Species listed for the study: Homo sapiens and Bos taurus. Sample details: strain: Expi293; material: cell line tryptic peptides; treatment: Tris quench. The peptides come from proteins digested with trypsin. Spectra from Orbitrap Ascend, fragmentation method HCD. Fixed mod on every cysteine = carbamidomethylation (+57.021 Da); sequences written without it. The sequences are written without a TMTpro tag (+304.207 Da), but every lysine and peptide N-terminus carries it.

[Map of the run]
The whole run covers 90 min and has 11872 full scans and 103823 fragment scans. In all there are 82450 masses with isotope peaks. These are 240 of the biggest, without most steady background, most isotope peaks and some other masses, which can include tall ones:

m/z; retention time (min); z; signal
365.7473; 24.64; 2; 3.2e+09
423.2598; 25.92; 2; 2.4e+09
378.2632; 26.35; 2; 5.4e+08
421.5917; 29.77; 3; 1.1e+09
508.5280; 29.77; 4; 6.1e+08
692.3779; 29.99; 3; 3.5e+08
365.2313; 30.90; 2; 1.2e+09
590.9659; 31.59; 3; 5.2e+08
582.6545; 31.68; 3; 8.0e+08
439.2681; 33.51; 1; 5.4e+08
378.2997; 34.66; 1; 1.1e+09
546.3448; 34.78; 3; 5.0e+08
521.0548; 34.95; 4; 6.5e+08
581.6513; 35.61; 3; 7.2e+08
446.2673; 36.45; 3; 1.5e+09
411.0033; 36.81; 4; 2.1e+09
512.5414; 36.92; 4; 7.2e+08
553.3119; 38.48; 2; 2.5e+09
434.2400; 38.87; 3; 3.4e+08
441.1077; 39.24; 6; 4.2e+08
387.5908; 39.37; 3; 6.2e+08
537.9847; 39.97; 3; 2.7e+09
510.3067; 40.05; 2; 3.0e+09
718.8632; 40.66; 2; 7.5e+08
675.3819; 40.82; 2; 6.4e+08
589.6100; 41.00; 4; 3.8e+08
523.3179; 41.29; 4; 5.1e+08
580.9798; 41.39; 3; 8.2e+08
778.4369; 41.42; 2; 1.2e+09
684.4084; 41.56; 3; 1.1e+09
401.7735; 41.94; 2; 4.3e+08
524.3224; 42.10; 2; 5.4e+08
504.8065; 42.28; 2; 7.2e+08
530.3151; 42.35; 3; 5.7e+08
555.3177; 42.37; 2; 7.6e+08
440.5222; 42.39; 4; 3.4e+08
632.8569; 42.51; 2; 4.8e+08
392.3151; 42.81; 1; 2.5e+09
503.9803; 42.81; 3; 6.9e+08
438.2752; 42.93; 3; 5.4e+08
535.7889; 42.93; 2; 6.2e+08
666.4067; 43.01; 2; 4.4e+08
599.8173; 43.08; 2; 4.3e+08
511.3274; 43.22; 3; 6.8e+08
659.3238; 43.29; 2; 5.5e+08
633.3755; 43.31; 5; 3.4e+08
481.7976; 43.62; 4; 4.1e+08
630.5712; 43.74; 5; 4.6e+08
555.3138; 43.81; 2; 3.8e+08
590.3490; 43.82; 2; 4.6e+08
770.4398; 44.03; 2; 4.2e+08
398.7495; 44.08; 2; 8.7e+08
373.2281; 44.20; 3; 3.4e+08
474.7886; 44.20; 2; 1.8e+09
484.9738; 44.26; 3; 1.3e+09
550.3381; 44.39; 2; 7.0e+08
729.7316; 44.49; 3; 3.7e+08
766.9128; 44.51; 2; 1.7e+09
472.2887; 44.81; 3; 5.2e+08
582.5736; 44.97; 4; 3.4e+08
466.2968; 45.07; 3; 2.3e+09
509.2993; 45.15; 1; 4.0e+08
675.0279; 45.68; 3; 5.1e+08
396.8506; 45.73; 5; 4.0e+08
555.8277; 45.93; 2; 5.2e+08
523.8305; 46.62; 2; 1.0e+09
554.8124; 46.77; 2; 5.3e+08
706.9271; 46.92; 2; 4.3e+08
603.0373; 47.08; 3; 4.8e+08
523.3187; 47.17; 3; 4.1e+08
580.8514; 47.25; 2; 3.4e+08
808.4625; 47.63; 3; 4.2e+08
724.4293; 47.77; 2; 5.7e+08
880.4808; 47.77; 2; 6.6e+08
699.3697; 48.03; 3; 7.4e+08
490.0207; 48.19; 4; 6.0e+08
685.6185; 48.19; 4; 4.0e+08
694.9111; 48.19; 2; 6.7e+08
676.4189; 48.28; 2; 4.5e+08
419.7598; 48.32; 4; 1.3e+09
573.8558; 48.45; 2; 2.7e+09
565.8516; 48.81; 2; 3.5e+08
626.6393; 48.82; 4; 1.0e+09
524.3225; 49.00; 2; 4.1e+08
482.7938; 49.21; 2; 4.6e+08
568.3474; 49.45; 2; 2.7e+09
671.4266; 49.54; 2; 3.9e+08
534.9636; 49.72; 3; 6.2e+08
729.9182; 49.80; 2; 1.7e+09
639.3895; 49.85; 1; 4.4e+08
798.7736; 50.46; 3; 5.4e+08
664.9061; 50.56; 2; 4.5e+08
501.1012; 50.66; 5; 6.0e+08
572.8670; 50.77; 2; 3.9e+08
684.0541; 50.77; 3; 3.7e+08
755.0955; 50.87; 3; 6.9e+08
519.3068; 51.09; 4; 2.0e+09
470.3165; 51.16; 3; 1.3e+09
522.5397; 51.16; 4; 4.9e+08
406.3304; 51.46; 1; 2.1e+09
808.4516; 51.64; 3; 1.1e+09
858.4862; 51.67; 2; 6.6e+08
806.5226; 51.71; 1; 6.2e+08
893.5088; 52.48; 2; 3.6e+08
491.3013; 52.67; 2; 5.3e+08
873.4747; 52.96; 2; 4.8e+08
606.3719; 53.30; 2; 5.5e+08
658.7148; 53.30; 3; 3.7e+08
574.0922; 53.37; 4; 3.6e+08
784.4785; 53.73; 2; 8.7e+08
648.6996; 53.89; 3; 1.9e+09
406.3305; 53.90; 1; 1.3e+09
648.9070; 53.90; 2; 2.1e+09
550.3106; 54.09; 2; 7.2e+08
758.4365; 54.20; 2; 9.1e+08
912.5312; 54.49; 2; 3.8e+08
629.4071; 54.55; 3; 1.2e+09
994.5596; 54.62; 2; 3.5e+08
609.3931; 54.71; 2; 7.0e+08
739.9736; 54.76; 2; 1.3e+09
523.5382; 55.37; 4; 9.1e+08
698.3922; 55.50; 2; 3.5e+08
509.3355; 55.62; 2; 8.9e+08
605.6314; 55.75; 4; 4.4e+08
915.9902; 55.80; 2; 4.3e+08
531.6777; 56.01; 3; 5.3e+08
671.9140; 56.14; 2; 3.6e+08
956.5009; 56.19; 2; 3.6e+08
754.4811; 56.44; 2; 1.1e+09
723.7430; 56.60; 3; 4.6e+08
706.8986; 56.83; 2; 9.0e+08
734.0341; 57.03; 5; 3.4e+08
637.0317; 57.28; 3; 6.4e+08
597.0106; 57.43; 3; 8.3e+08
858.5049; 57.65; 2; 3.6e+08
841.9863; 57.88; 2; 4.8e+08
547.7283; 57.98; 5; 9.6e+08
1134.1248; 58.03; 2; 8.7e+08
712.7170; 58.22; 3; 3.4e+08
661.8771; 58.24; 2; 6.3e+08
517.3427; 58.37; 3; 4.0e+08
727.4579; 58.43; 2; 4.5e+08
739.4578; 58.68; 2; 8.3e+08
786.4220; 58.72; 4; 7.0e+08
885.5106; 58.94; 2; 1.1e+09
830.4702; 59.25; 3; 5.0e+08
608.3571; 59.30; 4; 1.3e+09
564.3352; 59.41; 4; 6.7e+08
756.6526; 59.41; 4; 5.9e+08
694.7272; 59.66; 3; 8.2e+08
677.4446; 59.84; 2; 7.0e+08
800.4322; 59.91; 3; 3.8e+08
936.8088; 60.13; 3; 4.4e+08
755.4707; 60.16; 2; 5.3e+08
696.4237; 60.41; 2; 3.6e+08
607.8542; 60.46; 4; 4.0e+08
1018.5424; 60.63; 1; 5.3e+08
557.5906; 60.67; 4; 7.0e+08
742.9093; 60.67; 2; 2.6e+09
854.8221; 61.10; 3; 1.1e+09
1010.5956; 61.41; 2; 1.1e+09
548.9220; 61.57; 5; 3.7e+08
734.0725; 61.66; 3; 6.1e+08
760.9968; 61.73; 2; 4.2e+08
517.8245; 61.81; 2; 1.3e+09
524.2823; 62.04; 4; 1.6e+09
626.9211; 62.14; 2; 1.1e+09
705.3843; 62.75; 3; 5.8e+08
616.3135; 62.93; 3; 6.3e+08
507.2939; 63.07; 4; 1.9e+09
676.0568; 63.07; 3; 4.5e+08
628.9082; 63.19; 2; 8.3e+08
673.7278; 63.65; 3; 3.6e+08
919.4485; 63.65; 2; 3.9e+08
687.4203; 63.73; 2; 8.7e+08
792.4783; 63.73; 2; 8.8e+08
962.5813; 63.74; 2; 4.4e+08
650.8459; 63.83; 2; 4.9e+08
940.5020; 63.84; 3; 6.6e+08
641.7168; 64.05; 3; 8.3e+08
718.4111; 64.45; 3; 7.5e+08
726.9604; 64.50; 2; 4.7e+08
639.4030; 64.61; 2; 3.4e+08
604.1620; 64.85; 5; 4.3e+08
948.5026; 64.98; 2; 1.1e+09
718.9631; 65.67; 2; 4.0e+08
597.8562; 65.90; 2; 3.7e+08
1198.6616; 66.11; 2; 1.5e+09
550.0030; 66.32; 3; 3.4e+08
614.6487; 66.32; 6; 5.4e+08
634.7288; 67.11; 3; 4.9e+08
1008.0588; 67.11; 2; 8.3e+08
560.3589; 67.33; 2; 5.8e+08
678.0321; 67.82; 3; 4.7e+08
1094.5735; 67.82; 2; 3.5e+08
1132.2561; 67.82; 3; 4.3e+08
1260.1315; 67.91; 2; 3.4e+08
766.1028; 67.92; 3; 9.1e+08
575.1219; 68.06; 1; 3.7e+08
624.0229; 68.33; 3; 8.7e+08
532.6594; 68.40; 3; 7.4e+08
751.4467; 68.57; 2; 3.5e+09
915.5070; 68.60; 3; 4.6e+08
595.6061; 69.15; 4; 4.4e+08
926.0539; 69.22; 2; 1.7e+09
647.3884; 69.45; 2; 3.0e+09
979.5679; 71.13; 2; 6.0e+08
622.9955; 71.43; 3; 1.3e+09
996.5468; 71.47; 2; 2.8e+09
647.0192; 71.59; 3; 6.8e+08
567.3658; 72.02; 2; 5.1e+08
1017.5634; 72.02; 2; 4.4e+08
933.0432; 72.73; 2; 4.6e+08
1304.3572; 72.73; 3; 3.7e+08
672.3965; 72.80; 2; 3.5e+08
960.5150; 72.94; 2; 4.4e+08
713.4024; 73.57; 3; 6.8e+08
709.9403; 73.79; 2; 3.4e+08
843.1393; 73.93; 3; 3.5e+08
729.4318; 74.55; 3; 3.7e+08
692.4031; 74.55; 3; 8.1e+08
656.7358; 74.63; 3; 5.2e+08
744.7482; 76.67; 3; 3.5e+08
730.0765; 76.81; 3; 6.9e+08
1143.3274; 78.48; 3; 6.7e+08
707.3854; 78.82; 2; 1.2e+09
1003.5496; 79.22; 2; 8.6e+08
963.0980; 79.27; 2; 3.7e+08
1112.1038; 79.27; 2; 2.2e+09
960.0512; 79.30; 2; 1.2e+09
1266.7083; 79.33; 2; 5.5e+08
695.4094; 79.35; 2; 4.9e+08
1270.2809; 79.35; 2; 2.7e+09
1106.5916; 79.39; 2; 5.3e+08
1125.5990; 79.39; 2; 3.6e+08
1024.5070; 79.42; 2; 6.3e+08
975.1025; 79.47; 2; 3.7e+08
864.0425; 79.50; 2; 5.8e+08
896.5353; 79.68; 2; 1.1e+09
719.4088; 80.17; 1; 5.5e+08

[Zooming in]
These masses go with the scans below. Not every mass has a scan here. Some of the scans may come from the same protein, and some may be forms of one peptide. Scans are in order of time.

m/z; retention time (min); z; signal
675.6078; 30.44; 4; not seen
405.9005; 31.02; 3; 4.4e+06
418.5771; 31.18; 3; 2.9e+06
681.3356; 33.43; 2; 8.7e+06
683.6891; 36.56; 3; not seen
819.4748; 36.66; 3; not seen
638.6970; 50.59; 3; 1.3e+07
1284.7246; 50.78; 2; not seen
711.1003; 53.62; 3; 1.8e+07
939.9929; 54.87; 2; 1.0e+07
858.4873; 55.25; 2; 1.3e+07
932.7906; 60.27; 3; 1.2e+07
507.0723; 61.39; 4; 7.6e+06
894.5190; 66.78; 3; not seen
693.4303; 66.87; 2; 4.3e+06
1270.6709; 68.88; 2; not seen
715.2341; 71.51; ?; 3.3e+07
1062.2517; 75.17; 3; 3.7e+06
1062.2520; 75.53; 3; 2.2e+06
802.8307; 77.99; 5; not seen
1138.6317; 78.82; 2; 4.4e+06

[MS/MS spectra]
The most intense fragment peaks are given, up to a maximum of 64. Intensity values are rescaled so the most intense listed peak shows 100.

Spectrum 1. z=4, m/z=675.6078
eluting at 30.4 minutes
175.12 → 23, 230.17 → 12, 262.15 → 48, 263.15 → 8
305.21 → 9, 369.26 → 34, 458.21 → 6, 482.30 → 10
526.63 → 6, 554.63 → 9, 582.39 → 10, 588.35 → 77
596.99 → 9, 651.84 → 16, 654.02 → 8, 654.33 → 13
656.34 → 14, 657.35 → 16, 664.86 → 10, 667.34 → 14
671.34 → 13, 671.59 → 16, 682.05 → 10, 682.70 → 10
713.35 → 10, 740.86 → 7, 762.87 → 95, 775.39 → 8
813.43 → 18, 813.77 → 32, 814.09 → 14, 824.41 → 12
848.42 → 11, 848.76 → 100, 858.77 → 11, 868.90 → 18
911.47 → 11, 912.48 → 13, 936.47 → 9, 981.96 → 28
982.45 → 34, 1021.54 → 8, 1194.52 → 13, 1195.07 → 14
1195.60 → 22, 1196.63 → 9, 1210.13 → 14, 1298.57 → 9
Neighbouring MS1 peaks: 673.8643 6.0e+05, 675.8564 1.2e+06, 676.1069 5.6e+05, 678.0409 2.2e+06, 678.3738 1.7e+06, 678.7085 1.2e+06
Explained peaks: 175.12: y1, 262.15: y2, 305.21: whole tag, 369.26: b1++, 482.30: b3++, 588.35: b5++, 596.99: b10+++, 656.34: y6, 671.34: precursor-NH3++++, 671.59: precursor-NH3++++ isotope, 682.05: b13+++, 713.35: y7, 762.87: y14++, 813.43: b17+++, 813.77: b17+++ isotope, 868.90: y16++, 911.47: y9, 981.96: y18++
Proposed sequence: KPEPDAREEQPTGPPAESR, 90%

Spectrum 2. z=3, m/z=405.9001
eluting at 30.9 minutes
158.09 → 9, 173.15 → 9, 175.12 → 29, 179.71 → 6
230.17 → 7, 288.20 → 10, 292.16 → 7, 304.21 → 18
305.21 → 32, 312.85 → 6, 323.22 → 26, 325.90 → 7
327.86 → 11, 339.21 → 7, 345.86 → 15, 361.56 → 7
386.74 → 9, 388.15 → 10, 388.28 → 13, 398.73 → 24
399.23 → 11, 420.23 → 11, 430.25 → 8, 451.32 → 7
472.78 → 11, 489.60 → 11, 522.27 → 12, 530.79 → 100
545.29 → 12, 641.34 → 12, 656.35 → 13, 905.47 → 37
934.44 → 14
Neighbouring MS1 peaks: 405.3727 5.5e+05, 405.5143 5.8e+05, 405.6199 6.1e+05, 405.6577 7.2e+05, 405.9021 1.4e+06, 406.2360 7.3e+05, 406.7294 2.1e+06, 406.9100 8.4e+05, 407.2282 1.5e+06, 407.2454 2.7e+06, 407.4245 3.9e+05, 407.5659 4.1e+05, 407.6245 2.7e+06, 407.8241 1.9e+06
Explained peaks: none made
Proposed sequence: no confident match

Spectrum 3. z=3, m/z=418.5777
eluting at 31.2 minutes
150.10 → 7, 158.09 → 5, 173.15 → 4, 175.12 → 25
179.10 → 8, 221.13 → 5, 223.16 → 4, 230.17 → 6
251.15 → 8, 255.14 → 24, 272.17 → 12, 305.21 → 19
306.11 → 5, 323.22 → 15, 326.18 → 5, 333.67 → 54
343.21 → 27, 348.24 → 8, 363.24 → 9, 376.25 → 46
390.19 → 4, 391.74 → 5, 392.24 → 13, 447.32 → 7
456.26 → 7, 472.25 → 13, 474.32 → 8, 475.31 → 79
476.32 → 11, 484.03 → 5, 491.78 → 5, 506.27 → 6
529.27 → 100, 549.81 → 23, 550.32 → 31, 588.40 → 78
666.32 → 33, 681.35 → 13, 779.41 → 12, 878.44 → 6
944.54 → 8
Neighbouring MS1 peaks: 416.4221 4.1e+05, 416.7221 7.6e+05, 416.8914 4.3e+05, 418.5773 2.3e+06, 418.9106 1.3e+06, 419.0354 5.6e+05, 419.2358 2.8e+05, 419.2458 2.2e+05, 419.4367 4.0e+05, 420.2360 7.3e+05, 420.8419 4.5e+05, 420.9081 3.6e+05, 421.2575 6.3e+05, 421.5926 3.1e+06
Explained peaks: 158.09: y1-NH3, 175.12: y1, 255.14: y2-NH3, 272.17: y2, 305.21: whole tag, 326.18: y3-NH3, 333.67: y6++, 343.21: y3, 363.24: b4++, 376.25: b1, 391.74: b5++, 447.32: a2, 456.26: b6++, 472.25: y4, 475.31: b2, 491.78: b7++, 529.27: y5, 588.40: b3, 666.32: y6, 779.41: y7
Proposed sequence: AVLHGEAPR, 99%

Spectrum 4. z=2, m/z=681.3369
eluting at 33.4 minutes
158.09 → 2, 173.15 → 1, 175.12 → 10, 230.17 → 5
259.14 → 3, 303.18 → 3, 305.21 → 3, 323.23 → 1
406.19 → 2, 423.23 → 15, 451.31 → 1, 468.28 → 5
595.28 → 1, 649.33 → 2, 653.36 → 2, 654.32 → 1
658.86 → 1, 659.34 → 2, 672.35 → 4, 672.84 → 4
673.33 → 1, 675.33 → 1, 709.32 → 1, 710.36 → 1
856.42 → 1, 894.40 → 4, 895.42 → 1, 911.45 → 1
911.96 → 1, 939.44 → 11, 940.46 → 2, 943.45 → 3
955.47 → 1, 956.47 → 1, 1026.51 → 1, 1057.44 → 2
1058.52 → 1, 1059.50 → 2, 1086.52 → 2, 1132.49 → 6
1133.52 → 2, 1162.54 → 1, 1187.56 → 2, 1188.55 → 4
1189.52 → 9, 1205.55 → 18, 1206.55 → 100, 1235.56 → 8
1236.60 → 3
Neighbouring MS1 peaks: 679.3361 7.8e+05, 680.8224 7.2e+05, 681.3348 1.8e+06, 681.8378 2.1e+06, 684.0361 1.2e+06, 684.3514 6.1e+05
Explained peaks: 158.09: y1-NH3, 175.12: y1, 259.14: y2-NH3, 305.21: whole tag, 423.23: y3, 468.28: b1, 595.28: y5, 653.36: b3, 709.32: y6, 894.40: y8, 911.45: a6, 939.44: b6, 1058.52: a7, 1086.52: b7, 1187.56: b8
Proposed sequence: YGQNGDFTR, 99%

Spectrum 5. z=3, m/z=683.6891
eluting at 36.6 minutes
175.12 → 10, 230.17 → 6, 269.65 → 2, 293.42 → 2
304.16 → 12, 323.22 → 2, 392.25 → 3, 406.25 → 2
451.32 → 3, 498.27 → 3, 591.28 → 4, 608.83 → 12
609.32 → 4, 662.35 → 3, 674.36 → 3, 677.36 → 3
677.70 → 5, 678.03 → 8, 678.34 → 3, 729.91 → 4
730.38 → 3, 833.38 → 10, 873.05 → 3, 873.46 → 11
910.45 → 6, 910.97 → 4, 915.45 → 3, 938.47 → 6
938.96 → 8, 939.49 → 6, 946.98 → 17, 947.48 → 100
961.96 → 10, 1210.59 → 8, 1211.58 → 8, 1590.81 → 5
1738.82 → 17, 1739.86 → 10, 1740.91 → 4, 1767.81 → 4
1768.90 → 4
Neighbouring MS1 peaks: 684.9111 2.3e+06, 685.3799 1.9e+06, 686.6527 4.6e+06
Explained peaks: 175.12: y1, 392.25: b1, 591.28: y5, 608.83: b5++, 677.70: precursor-H2O+++, 678.03: precursor-NH3+++, 729.91: b7++, 873.46: b10++
Proposed sequence: SYNKDLESAEER, 65%

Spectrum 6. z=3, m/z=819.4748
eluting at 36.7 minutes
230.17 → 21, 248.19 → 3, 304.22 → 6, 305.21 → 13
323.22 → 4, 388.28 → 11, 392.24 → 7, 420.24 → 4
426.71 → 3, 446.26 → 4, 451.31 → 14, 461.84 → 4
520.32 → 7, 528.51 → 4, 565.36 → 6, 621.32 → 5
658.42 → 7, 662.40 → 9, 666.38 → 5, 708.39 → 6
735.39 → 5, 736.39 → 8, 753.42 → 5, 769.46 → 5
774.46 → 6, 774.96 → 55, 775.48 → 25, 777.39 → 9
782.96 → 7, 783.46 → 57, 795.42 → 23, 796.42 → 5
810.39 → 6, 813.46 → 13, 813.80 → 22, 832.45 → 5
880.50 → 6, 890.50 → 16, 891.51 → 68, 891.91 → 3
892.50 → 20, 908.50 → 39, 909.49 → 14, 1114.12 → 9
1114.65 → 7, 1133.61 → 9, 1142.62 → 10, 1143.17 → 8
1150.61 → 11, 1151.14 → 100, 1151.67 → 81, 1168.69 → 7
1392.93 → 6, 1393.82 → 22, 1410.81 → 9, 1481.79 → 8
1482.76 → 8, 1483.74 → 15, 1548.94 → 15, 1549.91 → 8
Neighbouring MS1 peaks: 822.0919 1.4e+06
Explained peaks: 305.21: whole tag, 392.24: b1, 446.26: y5++, 451.31: y1, 565.36: y2, 658.42: internal PQK, 708.39: b4, 774.46: b9-H2O++, 774.96: y8++, 777.39: b5-H2O, 783.46: b9++, 795.42: b5, 813.80: precursor-NH3+++, 880.50: a6, 890.50: b6-H2O, 891.51: y5, 908.50: b6, 1133.61: b8, 1548.94: y8
Proposed sequence: SQTSSIPQKPQTNK, 99%

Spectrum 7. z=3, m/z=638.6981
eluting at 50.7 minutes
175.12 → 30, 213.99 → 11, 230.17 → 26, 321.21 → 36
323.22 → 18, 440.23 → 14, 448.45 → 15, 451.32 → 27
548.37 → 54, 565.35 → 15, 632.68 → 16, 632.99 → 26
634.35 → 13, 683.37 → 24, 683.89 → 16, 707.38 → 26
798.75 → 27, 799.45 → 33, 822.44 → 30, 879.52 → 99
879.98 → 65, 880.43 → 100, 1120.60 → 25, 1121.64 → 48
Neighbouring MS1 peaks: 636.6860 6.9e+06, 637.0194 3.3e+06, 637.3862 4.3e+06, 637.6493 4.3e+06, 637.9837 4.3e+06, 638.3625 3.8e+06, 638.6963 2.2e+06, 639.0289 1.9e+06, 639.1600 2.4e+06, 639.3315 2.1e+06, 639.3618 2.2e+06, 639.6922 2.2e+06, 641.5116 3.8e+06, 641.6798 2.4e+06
Explained peaks: none made
Proposed sequence: unidentified

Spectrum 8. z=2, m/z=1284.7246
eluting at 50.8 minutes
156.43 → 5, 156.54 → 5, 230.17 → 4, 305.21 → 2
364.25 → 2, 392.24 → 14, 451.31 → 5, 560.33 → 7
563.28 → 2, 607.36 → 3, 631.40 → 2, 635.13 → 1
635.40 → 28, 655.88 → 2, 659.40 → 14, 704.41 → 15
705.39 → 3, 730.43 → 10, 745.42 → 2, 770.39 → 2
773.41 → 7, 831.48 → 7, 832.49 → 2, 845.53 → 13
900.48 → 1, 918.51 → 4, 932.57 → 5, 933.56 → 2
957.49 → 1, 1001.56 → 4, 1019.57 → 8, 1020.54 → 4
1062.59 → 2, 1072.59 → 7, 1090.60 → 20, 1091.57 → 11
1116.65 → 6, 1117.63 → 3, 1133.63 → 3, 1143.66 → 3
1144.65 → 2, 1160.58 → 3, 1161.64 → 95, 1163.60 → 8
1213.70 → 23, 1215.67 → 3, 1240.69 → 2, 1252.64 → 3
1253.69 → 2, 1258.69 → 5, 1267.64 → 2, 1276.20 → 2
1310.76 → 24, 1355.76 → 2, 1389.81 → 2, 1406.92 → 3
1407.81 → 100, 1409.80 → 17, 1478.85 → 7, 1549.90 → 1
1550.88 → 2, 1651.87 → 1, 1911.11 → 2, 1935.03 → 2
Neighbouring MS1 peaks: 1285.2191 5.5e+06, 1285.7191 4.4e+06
Explained peaks: 305.21: whole tag, 364.25: a1, 392.24: b1, 451.31: y1, 560.33: b3, 563.28: internal PPPPSS, 631.40: a4, 635.40: y3, 655.88: y10++, 659.40: b4, 704.41: y11++, 730.43: b5, 831.48: b6, 845.53: y5, 918.51: b7, 932.57: y6, 1001.56: b8-H2O, 1019.57: b8, 1072.59: b9-H2O, 1090.60: b9, 1116.65: y8, 1133.63: a10, 1161.64: b10, 1213.70: y9, 1240.69: b11-H2O, 1258.69: b11, 1276.20: precursor-NH3++, 1310.76: y10, 1355.76: b12, 1389.81: y11-H2O, 1407.81: y11, 1478.85: y12, 1549.90: y13
Proposed sequence: SPAVATSTAAPPPPSSPLPSK, 99%

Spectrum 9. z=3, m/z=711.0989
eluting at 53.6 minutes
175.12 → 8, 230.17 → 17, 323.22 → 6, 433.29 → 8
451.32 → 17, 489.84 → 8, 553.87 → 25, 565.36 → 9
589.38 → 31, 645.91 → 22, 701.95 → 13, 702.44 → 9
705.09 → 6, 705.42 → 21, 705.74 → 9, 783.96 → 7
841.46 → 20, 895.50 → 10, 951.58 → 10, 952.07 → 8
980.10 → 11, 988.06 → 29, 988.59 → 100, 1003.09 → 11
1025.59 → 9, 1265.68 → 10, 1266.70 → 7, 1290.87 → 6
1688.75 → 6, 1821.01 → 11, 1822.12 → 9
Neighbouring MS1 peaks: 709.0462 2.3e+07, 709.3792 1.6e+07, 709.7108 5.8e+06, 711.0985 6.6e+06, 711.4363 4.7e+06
Explained peaks: 433.29: b2++, 451.32: y1, 489.84: b3++, 553.87: b4++, 565.36: y2, 589.38: b5++, 645.91: b6++, 705.09: precursor-H2O+++, 705.42: precursor-NH3+++, 783.96: b8++, 841.46: y4, 1025.59: y6, 1266.70: y8
Proposed sequence: KQLQAIEFNK, 99%

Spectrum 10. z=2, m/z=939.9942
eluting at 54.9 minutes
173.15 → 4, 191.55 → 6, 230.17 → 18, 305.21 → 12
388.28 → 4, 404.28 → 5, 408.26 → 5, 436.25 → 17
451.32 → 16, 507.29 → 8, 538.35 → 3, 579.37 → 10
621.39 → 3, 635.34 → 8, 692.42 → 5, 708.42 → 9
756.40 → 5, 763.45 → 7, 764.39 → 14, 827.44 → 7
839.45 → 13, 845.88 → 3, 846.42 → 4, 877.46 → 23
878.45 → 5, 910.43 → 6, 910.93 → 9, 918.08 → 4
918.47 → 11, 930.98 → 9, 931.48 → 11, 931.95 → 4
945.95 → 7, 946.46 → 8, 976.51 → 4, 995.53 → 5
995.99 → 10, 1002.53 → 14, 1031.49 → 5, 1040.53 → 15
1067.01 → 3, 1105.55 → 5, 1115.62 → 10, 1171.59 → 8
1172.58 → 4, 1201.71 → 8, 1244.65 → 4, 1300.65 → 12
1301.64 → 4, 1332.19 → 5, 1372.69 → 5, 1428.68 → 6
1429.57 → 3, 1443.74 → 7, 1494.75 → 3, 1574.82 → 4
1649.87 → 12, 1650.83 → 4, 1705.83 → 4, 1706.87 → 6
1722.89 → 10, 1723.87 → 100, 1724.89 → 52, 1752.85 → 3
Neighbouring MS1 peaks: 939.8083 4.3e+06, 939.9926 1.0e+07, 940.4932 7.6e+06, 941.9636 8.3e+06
Explained peaks: 305.21: whole tag, 408.26: a1, 436.25: b1, 451.32: y1, 507.29: b2, 579.37: y2, 635.34: b3, 708.42: y3, 764.39: b4, 839.45: y4, 877.46: b5, 930.98: precursor-H2O++, 931.48: precursor-NH3++, 1002.53: y5, 1040.53: b6, 1115.62: y6, 1171.59: b7, 1244.65: y7, 1300.65: b8, 1372.69: y8, 1428.68: b9, 1443.74: y9
Proposed sequence: MAQELYMEQK, 99%

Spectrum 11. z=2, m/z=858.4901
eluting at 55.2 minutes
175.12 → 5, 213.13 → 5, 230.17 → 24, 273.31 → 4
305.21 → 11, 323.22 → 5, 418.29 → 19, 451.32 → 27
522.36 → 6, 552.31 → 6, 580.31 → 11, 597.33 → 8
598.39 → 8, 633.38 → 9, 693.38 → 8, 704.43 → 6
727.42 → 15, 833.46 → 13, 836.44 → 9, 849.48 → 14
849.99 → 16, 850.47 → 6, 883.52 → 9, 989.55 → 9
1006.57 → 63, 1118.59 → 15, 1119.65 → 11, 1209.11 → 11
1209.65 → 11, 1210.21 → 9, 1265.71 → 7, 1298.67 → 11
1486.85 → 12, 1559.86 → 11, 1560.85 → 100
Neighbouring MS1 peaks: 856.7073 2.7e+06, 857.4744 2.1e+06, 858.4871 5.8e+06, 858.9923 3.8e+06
Explained peaks: 418.29: b1, 451.32: y1, 598.39: y2, 633.38: b3, 704.43: b4, 727.42: y3, 833.46: b5, 849.48: precursor-H2O++, 849.99: precursor-NH3++, 883.52: y5, 989.55: b7, 1118.59: b8, 1298.67: y9
Proposed sequence: LTNAEGVEFK, 99%

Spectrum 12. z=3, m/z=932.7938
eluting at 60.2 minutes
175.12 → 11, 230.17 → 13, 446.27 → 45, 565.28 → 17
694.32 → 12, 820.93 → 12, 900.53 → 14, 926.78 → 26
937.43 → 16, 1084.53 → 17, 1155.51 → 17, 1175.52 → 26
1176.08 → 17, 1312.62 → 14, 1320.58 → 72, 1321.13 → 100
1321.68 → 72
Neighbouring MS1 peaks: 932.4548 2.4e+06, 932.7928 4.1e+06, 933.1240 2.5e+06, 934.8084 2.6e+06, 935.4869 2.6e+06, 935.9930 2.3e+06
Explained peaks: none made
Proposed sequence: no reliable match

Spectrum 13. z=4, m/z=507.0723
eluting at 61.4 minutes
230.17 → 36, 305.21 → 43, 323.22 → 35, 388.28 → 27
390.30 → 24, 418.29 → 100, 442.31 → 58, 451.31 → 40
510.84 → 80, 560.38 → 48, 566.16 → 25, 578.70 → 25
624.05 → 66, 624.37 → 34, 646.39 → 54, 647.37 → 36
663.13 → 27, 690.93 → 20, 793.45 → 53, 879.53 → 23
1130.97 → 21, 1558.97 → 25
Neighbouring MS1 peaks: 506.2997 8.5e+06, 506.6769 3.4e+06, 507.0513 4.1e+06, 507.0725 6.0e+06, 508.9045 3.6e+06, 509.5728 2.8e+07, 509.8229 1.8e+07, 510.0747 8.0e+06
Explained peaks: 305.21: whole tag, 390.30: a1, 418.29: b1, 442.31: y2++, 451.31: y1, 510.84: y3++, 560.38: y4++, 646.39: b3, 793.45: b4
Proposed sequence: IPMFIVHKK, 99%

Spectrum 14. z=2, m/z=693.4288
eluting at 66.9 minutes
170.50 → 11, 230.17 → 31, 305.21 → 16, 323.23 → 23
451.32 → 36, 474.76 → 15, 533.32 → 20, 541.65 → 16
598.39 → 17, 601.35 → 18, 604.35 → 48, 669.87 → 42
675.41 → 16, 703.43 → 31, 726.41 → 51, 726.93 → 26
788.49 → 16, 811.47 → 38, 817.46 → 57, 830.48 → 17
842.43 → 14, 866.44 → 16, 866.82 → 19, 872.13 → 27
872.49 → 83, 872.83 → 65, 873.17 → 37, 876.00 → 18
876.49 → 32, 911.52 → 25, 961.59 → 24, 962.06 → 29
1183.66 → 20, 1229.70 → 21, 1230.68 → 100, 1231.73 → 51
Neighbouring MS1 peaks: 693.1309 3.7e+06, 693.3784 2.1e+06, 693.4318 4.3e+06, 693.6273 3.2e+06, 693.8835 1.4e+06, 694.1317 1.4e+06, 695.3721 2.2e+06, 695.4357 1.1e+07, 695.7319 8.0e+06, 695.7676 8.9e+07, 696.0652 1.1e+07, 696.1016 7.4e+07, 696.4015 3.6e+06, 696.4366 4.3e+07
Explained peaks: 451.32: y1, 533.32: b2, 598.39: y2, 604.35: b3, 675.41: b4, 788.49: b5
Proposed sequence: EVAALFK, 90%

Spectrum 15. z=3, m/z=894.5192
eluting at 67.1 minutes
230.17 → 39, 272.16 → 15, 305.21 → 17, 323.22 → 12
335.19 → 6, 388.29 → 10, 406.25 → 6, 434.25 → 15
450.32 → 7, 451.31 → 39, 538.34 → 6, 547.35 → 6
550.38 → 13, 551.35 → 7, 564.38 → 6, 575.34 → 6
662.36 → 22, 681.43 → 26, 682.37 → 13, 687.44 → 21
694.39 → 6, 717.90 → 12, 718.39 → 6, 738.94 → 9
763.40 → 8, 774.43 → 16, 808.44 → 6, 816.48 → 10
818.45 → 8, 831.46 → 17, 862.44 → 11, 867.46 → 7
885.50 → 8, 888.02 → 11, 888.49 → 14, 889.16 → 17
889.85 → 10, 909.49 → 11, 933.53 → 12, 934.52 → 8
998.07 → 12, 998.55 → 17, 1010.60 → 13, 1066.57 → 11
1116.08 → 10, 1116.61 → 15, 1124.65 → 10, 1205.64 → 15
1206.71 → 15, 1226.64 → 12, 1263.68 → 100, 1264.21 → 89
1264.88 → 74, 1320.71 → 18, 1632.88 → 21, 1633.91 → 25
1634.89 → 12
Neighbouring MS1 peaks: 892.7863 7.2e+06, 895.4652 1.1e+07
Explained peaks: 305.21: whole tag, 406.25: a1, 434.25: b1, 451.31: y1, 547.35: b2, 550.38: y2, 662.36: b3, 681.43: y6++, 687.44: y3, 738.94: y7++, 763.40: b4, 816.48: y4, 933.53: b11++, 998.07: b12++, 1010.60: y12++, 1066.57: b13++, 1124.65: y14++, 1205.64: b8
Proposed sequence: ELDTVTLEDIKEHVK, 99%

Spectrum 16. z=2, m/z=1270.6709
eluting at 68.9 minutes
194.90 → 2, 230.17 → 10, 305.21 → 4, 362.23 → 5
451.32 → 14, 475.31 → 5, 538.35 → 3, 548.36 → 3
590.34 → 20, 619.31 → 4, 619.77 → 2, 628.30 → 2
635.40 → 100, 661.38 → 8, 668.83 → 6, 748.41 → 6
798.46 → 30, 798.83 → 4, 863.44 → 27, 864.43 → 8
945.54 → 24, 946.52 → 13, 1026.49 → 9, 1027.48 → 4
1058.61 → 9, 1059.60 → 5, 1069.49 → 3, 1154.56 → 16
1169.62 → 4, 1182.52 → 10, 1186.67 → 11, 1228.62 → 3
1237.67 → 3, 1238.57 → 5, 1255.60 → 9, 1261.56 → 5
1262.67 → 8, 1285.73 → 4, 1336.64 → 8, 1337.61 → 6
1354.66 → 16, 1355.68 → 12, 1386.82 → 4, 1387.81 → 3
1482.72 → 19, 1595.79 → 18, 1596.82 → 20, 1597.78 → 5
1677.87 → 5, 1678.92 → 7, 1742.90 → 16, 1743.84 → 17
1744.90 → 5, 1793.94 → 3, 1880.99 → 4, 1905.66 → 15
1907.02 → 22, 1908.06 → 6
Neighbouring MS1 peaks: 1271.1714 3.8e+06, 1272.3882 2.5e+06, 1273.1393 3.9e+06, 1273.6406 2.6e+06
Explained peaks: 305.21: whole tag, 362.23: b1, 451.32: y1, 475.31: b2, 538.35: y2, 590.34: b3, 635.40: y3, 661.38: b4, 748.41: b5, 798.46: y4, 863.44: b6, 945.54: y5, 1026.49: b7, 1058.61: y6, 1154.56: b8, 1169.62: y7-NH3, 1186.67: y7, 1238.57: b9-NH3, 1255.60: b9, 1285.73: y8, 1336.64: b10-H2O, 1337.61: b10-NH3, 1354.66: b10, 1482.72: b11, 1595.79: b12, 1677.87: y11, 1742.90: b13
Proposed sequence: GIDASDYQTVQIFYPSK, 99%

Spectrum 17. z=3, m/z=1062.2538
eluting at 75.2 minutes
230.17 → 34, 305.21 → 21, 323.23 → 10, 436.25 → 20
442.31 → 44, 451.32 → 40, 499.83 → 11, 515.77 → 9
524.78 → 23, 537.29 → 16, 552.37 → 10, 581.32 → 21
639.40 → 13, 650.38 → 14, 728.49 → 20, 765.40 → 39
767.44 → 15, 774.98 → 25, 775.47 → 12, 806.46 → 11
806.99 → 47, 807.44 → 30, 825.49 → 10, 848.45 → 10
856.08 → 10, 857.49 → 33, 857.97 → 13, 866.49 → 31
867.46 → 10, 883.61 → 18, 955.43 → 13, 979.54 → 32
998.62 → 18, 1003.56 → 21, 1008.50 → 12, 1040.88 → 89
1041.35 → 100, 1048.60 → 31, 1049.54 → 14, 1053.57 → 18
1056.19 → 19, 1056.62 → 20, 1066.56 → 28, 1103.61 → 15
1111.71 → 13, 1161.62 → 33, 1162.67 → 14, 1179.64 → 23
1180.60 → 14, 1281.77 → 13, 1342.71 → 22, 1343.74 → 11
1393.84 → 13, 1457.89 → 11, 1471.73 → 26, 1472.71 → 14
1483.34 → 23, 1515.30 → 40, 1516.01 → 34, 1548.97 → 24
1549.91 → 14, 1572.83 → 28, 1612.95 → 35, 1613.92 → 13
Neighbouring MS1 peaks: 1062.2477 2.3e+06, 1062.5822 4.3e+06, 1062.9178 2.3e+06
Explained peaks: 305.21: whole tag, 436.25: b1, 442.31: y2++, 451.32: y1, 499.83: y3++, 537.29: b2, 650.38: b3, 765.40: b4, 774.98: y9-CH4SO++, 806.99: y9++, 848.45: b5-H2O, 857.49: y10++, 883.61: y2, 979.54: b6, 998.62: y3, 1003.56: y12++, 1066.56: b7, 1103.61: y14++, 1111.71: y4, 1179.64: b8, 1342.71: b9, 1471.73: b10, 1572.83: b11, 1612.95: y9
Proposed sequence: MTLDTLSIYETPSM(+15.99)GLLDKK, 99%

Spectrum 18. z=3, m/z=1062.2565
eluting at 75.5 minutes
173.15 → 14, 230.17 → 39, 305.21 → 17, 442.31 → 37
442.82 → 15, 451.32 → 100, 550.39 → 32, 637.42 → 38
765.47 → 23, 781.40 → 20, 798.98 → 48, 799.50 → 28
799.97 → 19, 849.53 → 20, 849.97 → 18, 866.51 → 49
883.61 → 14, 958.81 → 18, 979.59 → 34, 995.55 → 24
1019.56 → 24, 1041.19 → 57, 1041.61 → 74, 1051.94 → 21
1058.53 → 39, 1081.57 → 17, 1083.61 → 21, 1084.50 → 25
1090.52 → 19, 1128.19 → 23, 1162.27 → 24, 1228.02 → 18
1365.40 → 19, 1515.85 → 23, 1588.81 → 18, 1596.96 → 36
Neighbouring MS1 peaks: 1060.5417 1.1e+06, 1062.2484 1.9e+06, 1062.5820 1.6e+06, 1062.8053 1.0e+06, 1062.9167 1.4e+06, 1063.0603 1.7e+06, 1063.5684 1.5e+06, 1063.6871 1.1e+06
The same precursor as scan 17 and at about the same time. A modification may sit on another residue here, which would move the fragments between the two sites. Shared peaks include that scan's y1, y2 and y2++.
Explained peaks: 305.21: whole tag, 442.31: y2++, 451.32: y1, 781.40: b4, 798.98: y9++, 883.61: y2, 995.55: b6, 1588.81: b11, 1596.96: y9
Proposed sequence: M(+15.99)TLDTLSIYETPSMGLLDKK, 90%

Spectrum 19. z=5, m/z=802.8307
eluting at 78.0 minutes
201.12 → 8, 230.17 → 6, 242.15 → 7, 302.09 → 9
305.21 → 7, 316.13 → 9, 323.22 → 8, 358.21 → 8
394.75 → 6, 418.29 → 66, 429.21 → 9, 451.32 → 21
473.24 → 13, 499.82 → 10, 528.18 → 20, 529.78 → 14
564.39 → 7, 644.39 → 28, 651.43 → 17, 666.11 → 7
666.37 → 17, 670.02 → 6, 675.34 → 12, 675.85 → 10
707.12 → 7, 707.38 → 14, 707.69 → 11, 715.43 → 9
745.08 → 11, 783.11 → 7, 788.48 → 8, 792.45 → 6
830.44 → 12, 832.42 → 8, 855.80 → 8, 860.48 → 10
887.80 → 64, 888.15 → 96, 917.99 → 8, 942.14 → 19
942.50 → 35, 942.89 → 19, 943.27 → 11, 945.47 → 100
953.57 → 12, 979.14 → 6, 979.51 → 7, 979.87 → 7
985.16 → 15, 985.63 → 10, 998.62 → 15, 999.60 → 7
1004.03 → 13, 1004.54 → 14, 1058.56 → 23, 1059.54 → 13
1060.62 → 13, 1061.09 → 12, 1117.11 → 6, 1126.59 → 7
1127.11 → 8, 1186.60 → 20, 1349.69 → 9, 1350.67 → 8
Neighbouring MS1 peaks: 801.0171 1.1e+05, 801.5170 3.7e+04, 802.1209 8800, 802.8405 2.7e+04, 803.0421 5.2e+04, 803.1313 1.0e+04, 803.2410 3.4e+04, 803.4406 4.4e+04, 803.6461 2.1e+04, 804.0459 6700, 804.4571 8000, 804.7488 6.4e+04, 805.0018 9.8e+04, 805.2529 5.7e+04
Explained peaks: 302.09: internal ADD, 305.21: whole tag, 316.13: internal PSM, 358.21: internal MLL, 394.75: y4++, 418.29: b1, 429.21: internal PSML, 451.32: y1, 499.82: y6++, 564.39: y2, 644.39: b3, 651.43: y3, 707.38: y16+++, 715.43: b4, 745.08: y17+++, 788.48: y4, 830.44: b5, 860.48: y12++, 917.99: y13++, 945.47: b6, 998.62: y6, 1004.03: y15++, 1058.56: b7, 1117.11: y17++, 1186.60: b8, 1349.69: b9
Proposed sequence: LPEADDIQYPSMLLLTADHDDRVVPLHSLK, 99%

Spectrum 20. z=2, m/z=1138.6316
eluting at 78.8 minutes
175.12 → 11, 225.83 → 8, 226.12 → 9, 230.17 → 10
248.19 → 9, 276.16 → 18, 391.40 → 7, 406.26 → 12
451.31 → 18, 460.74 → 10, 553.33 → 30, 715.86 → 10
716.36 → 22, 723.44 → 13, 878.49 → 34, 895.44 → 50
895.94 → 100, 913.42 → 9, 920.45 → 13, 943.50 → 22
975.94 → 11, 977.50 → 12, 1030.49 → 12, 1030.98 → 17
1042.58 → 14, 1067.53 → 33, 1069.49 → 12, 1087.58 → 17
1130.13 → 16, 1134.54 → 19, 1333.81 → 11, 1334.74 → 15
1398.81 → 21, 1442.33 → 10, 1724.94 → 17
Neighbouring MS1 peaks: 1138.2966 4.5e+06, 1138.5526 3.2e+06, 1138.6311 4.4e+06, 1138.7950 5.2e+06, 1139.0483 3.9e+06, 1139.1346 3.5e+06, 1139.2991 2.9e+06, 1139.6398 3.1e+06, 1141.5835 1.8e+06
Explained peaks: 406.26: b1, 451.31: y1, 553.33: b2, 723.44: y4, 878.49: b5, 943.50: y6, 1042.58: y7, 1130.13: precursor-NH3++, 1398.81: y11
Proposed sequence: TFPLDVGSIVGYSGQK, 90%

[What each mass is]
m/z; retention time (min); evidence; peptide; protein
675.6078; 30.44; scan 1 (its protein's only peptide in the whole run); KPEPDAREEQPTGPPAESR; OTUD7B (rests on one peptide)
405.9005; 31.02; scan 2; unassigned; -
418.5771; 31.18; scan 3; AVLHGEAPR; EIF3B
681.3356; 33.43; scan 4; YGQNGDFTR; SRP72
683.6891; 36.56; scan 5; SYNKDLESAEER (uncertain); PSMD3, if the peptide is right
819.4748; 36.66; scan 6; SQTSSIPQKPQTNK; UBAP2L
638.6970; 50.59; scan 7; unassigned; -
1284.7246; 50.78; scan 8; SPAVATSTAAPPPPSSPLPSK; UBAP2L
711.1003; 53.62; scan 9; KQLQAIEFNK; SRP72
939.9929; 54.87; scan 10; MAQELYMEQK; EIF3B
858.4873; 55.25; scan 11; LTNAEGVEFK; SRP72
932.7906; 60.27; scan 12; unassigned; -
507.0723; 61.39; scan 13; IPMFIVHKK; PREP
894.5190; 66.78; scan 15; ELDTVTLEDIKEHVK; PSMD3
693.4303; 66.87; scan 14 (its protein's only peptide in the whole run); EVAALFK; ASAP3 (rests on one peptide)
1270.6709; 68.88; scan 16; GIDASDYQTVQIFYPSK; PREP
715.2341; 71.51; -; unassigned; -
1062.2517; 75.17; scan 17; MTLDTLSIYETPSM(+15.99)GLLDKK; EIF3B
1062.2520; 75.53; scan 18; M(+15.99)TLDTLSIYETPSMGLLDKK; EIF3B
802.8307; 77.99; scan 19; LPEADDIQYPSMLLLTADHDDRVVPLHSLK; PREP
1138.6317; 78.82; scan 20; TFPLDVGSIVGYSGQK; PREP

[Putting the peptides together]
- Scans 3, 10, 17 and 18: 3 peptides of Eukaryotic translation initiation factor 3 subunit B (EIF3B, P55884). These scans cover residues 441-460, 578-586 and 763-772 of its 814 residues.
- Scans 4, 9 and 11: 3 peptides of Signal recognition particle subunit SRP72 (SRP72, O76094). These scans cover residues 21-29, 288-297 and 301-310 of its 671 residues.
- Scans 6 and 8: 2 peptides of Ubiquitin-associated protein 2-like (UBAP2L, Q14157). These scans cover residues 439-459 and 1063-1076 of its 1087 residues.
- Scans 13, 16, 19 and 20: 4 peptides of Prolyl endopeptidase (PREP, P48147). These scans cover residues 374-389, 429-445, 450-458 and 622-651 of its 710 residues.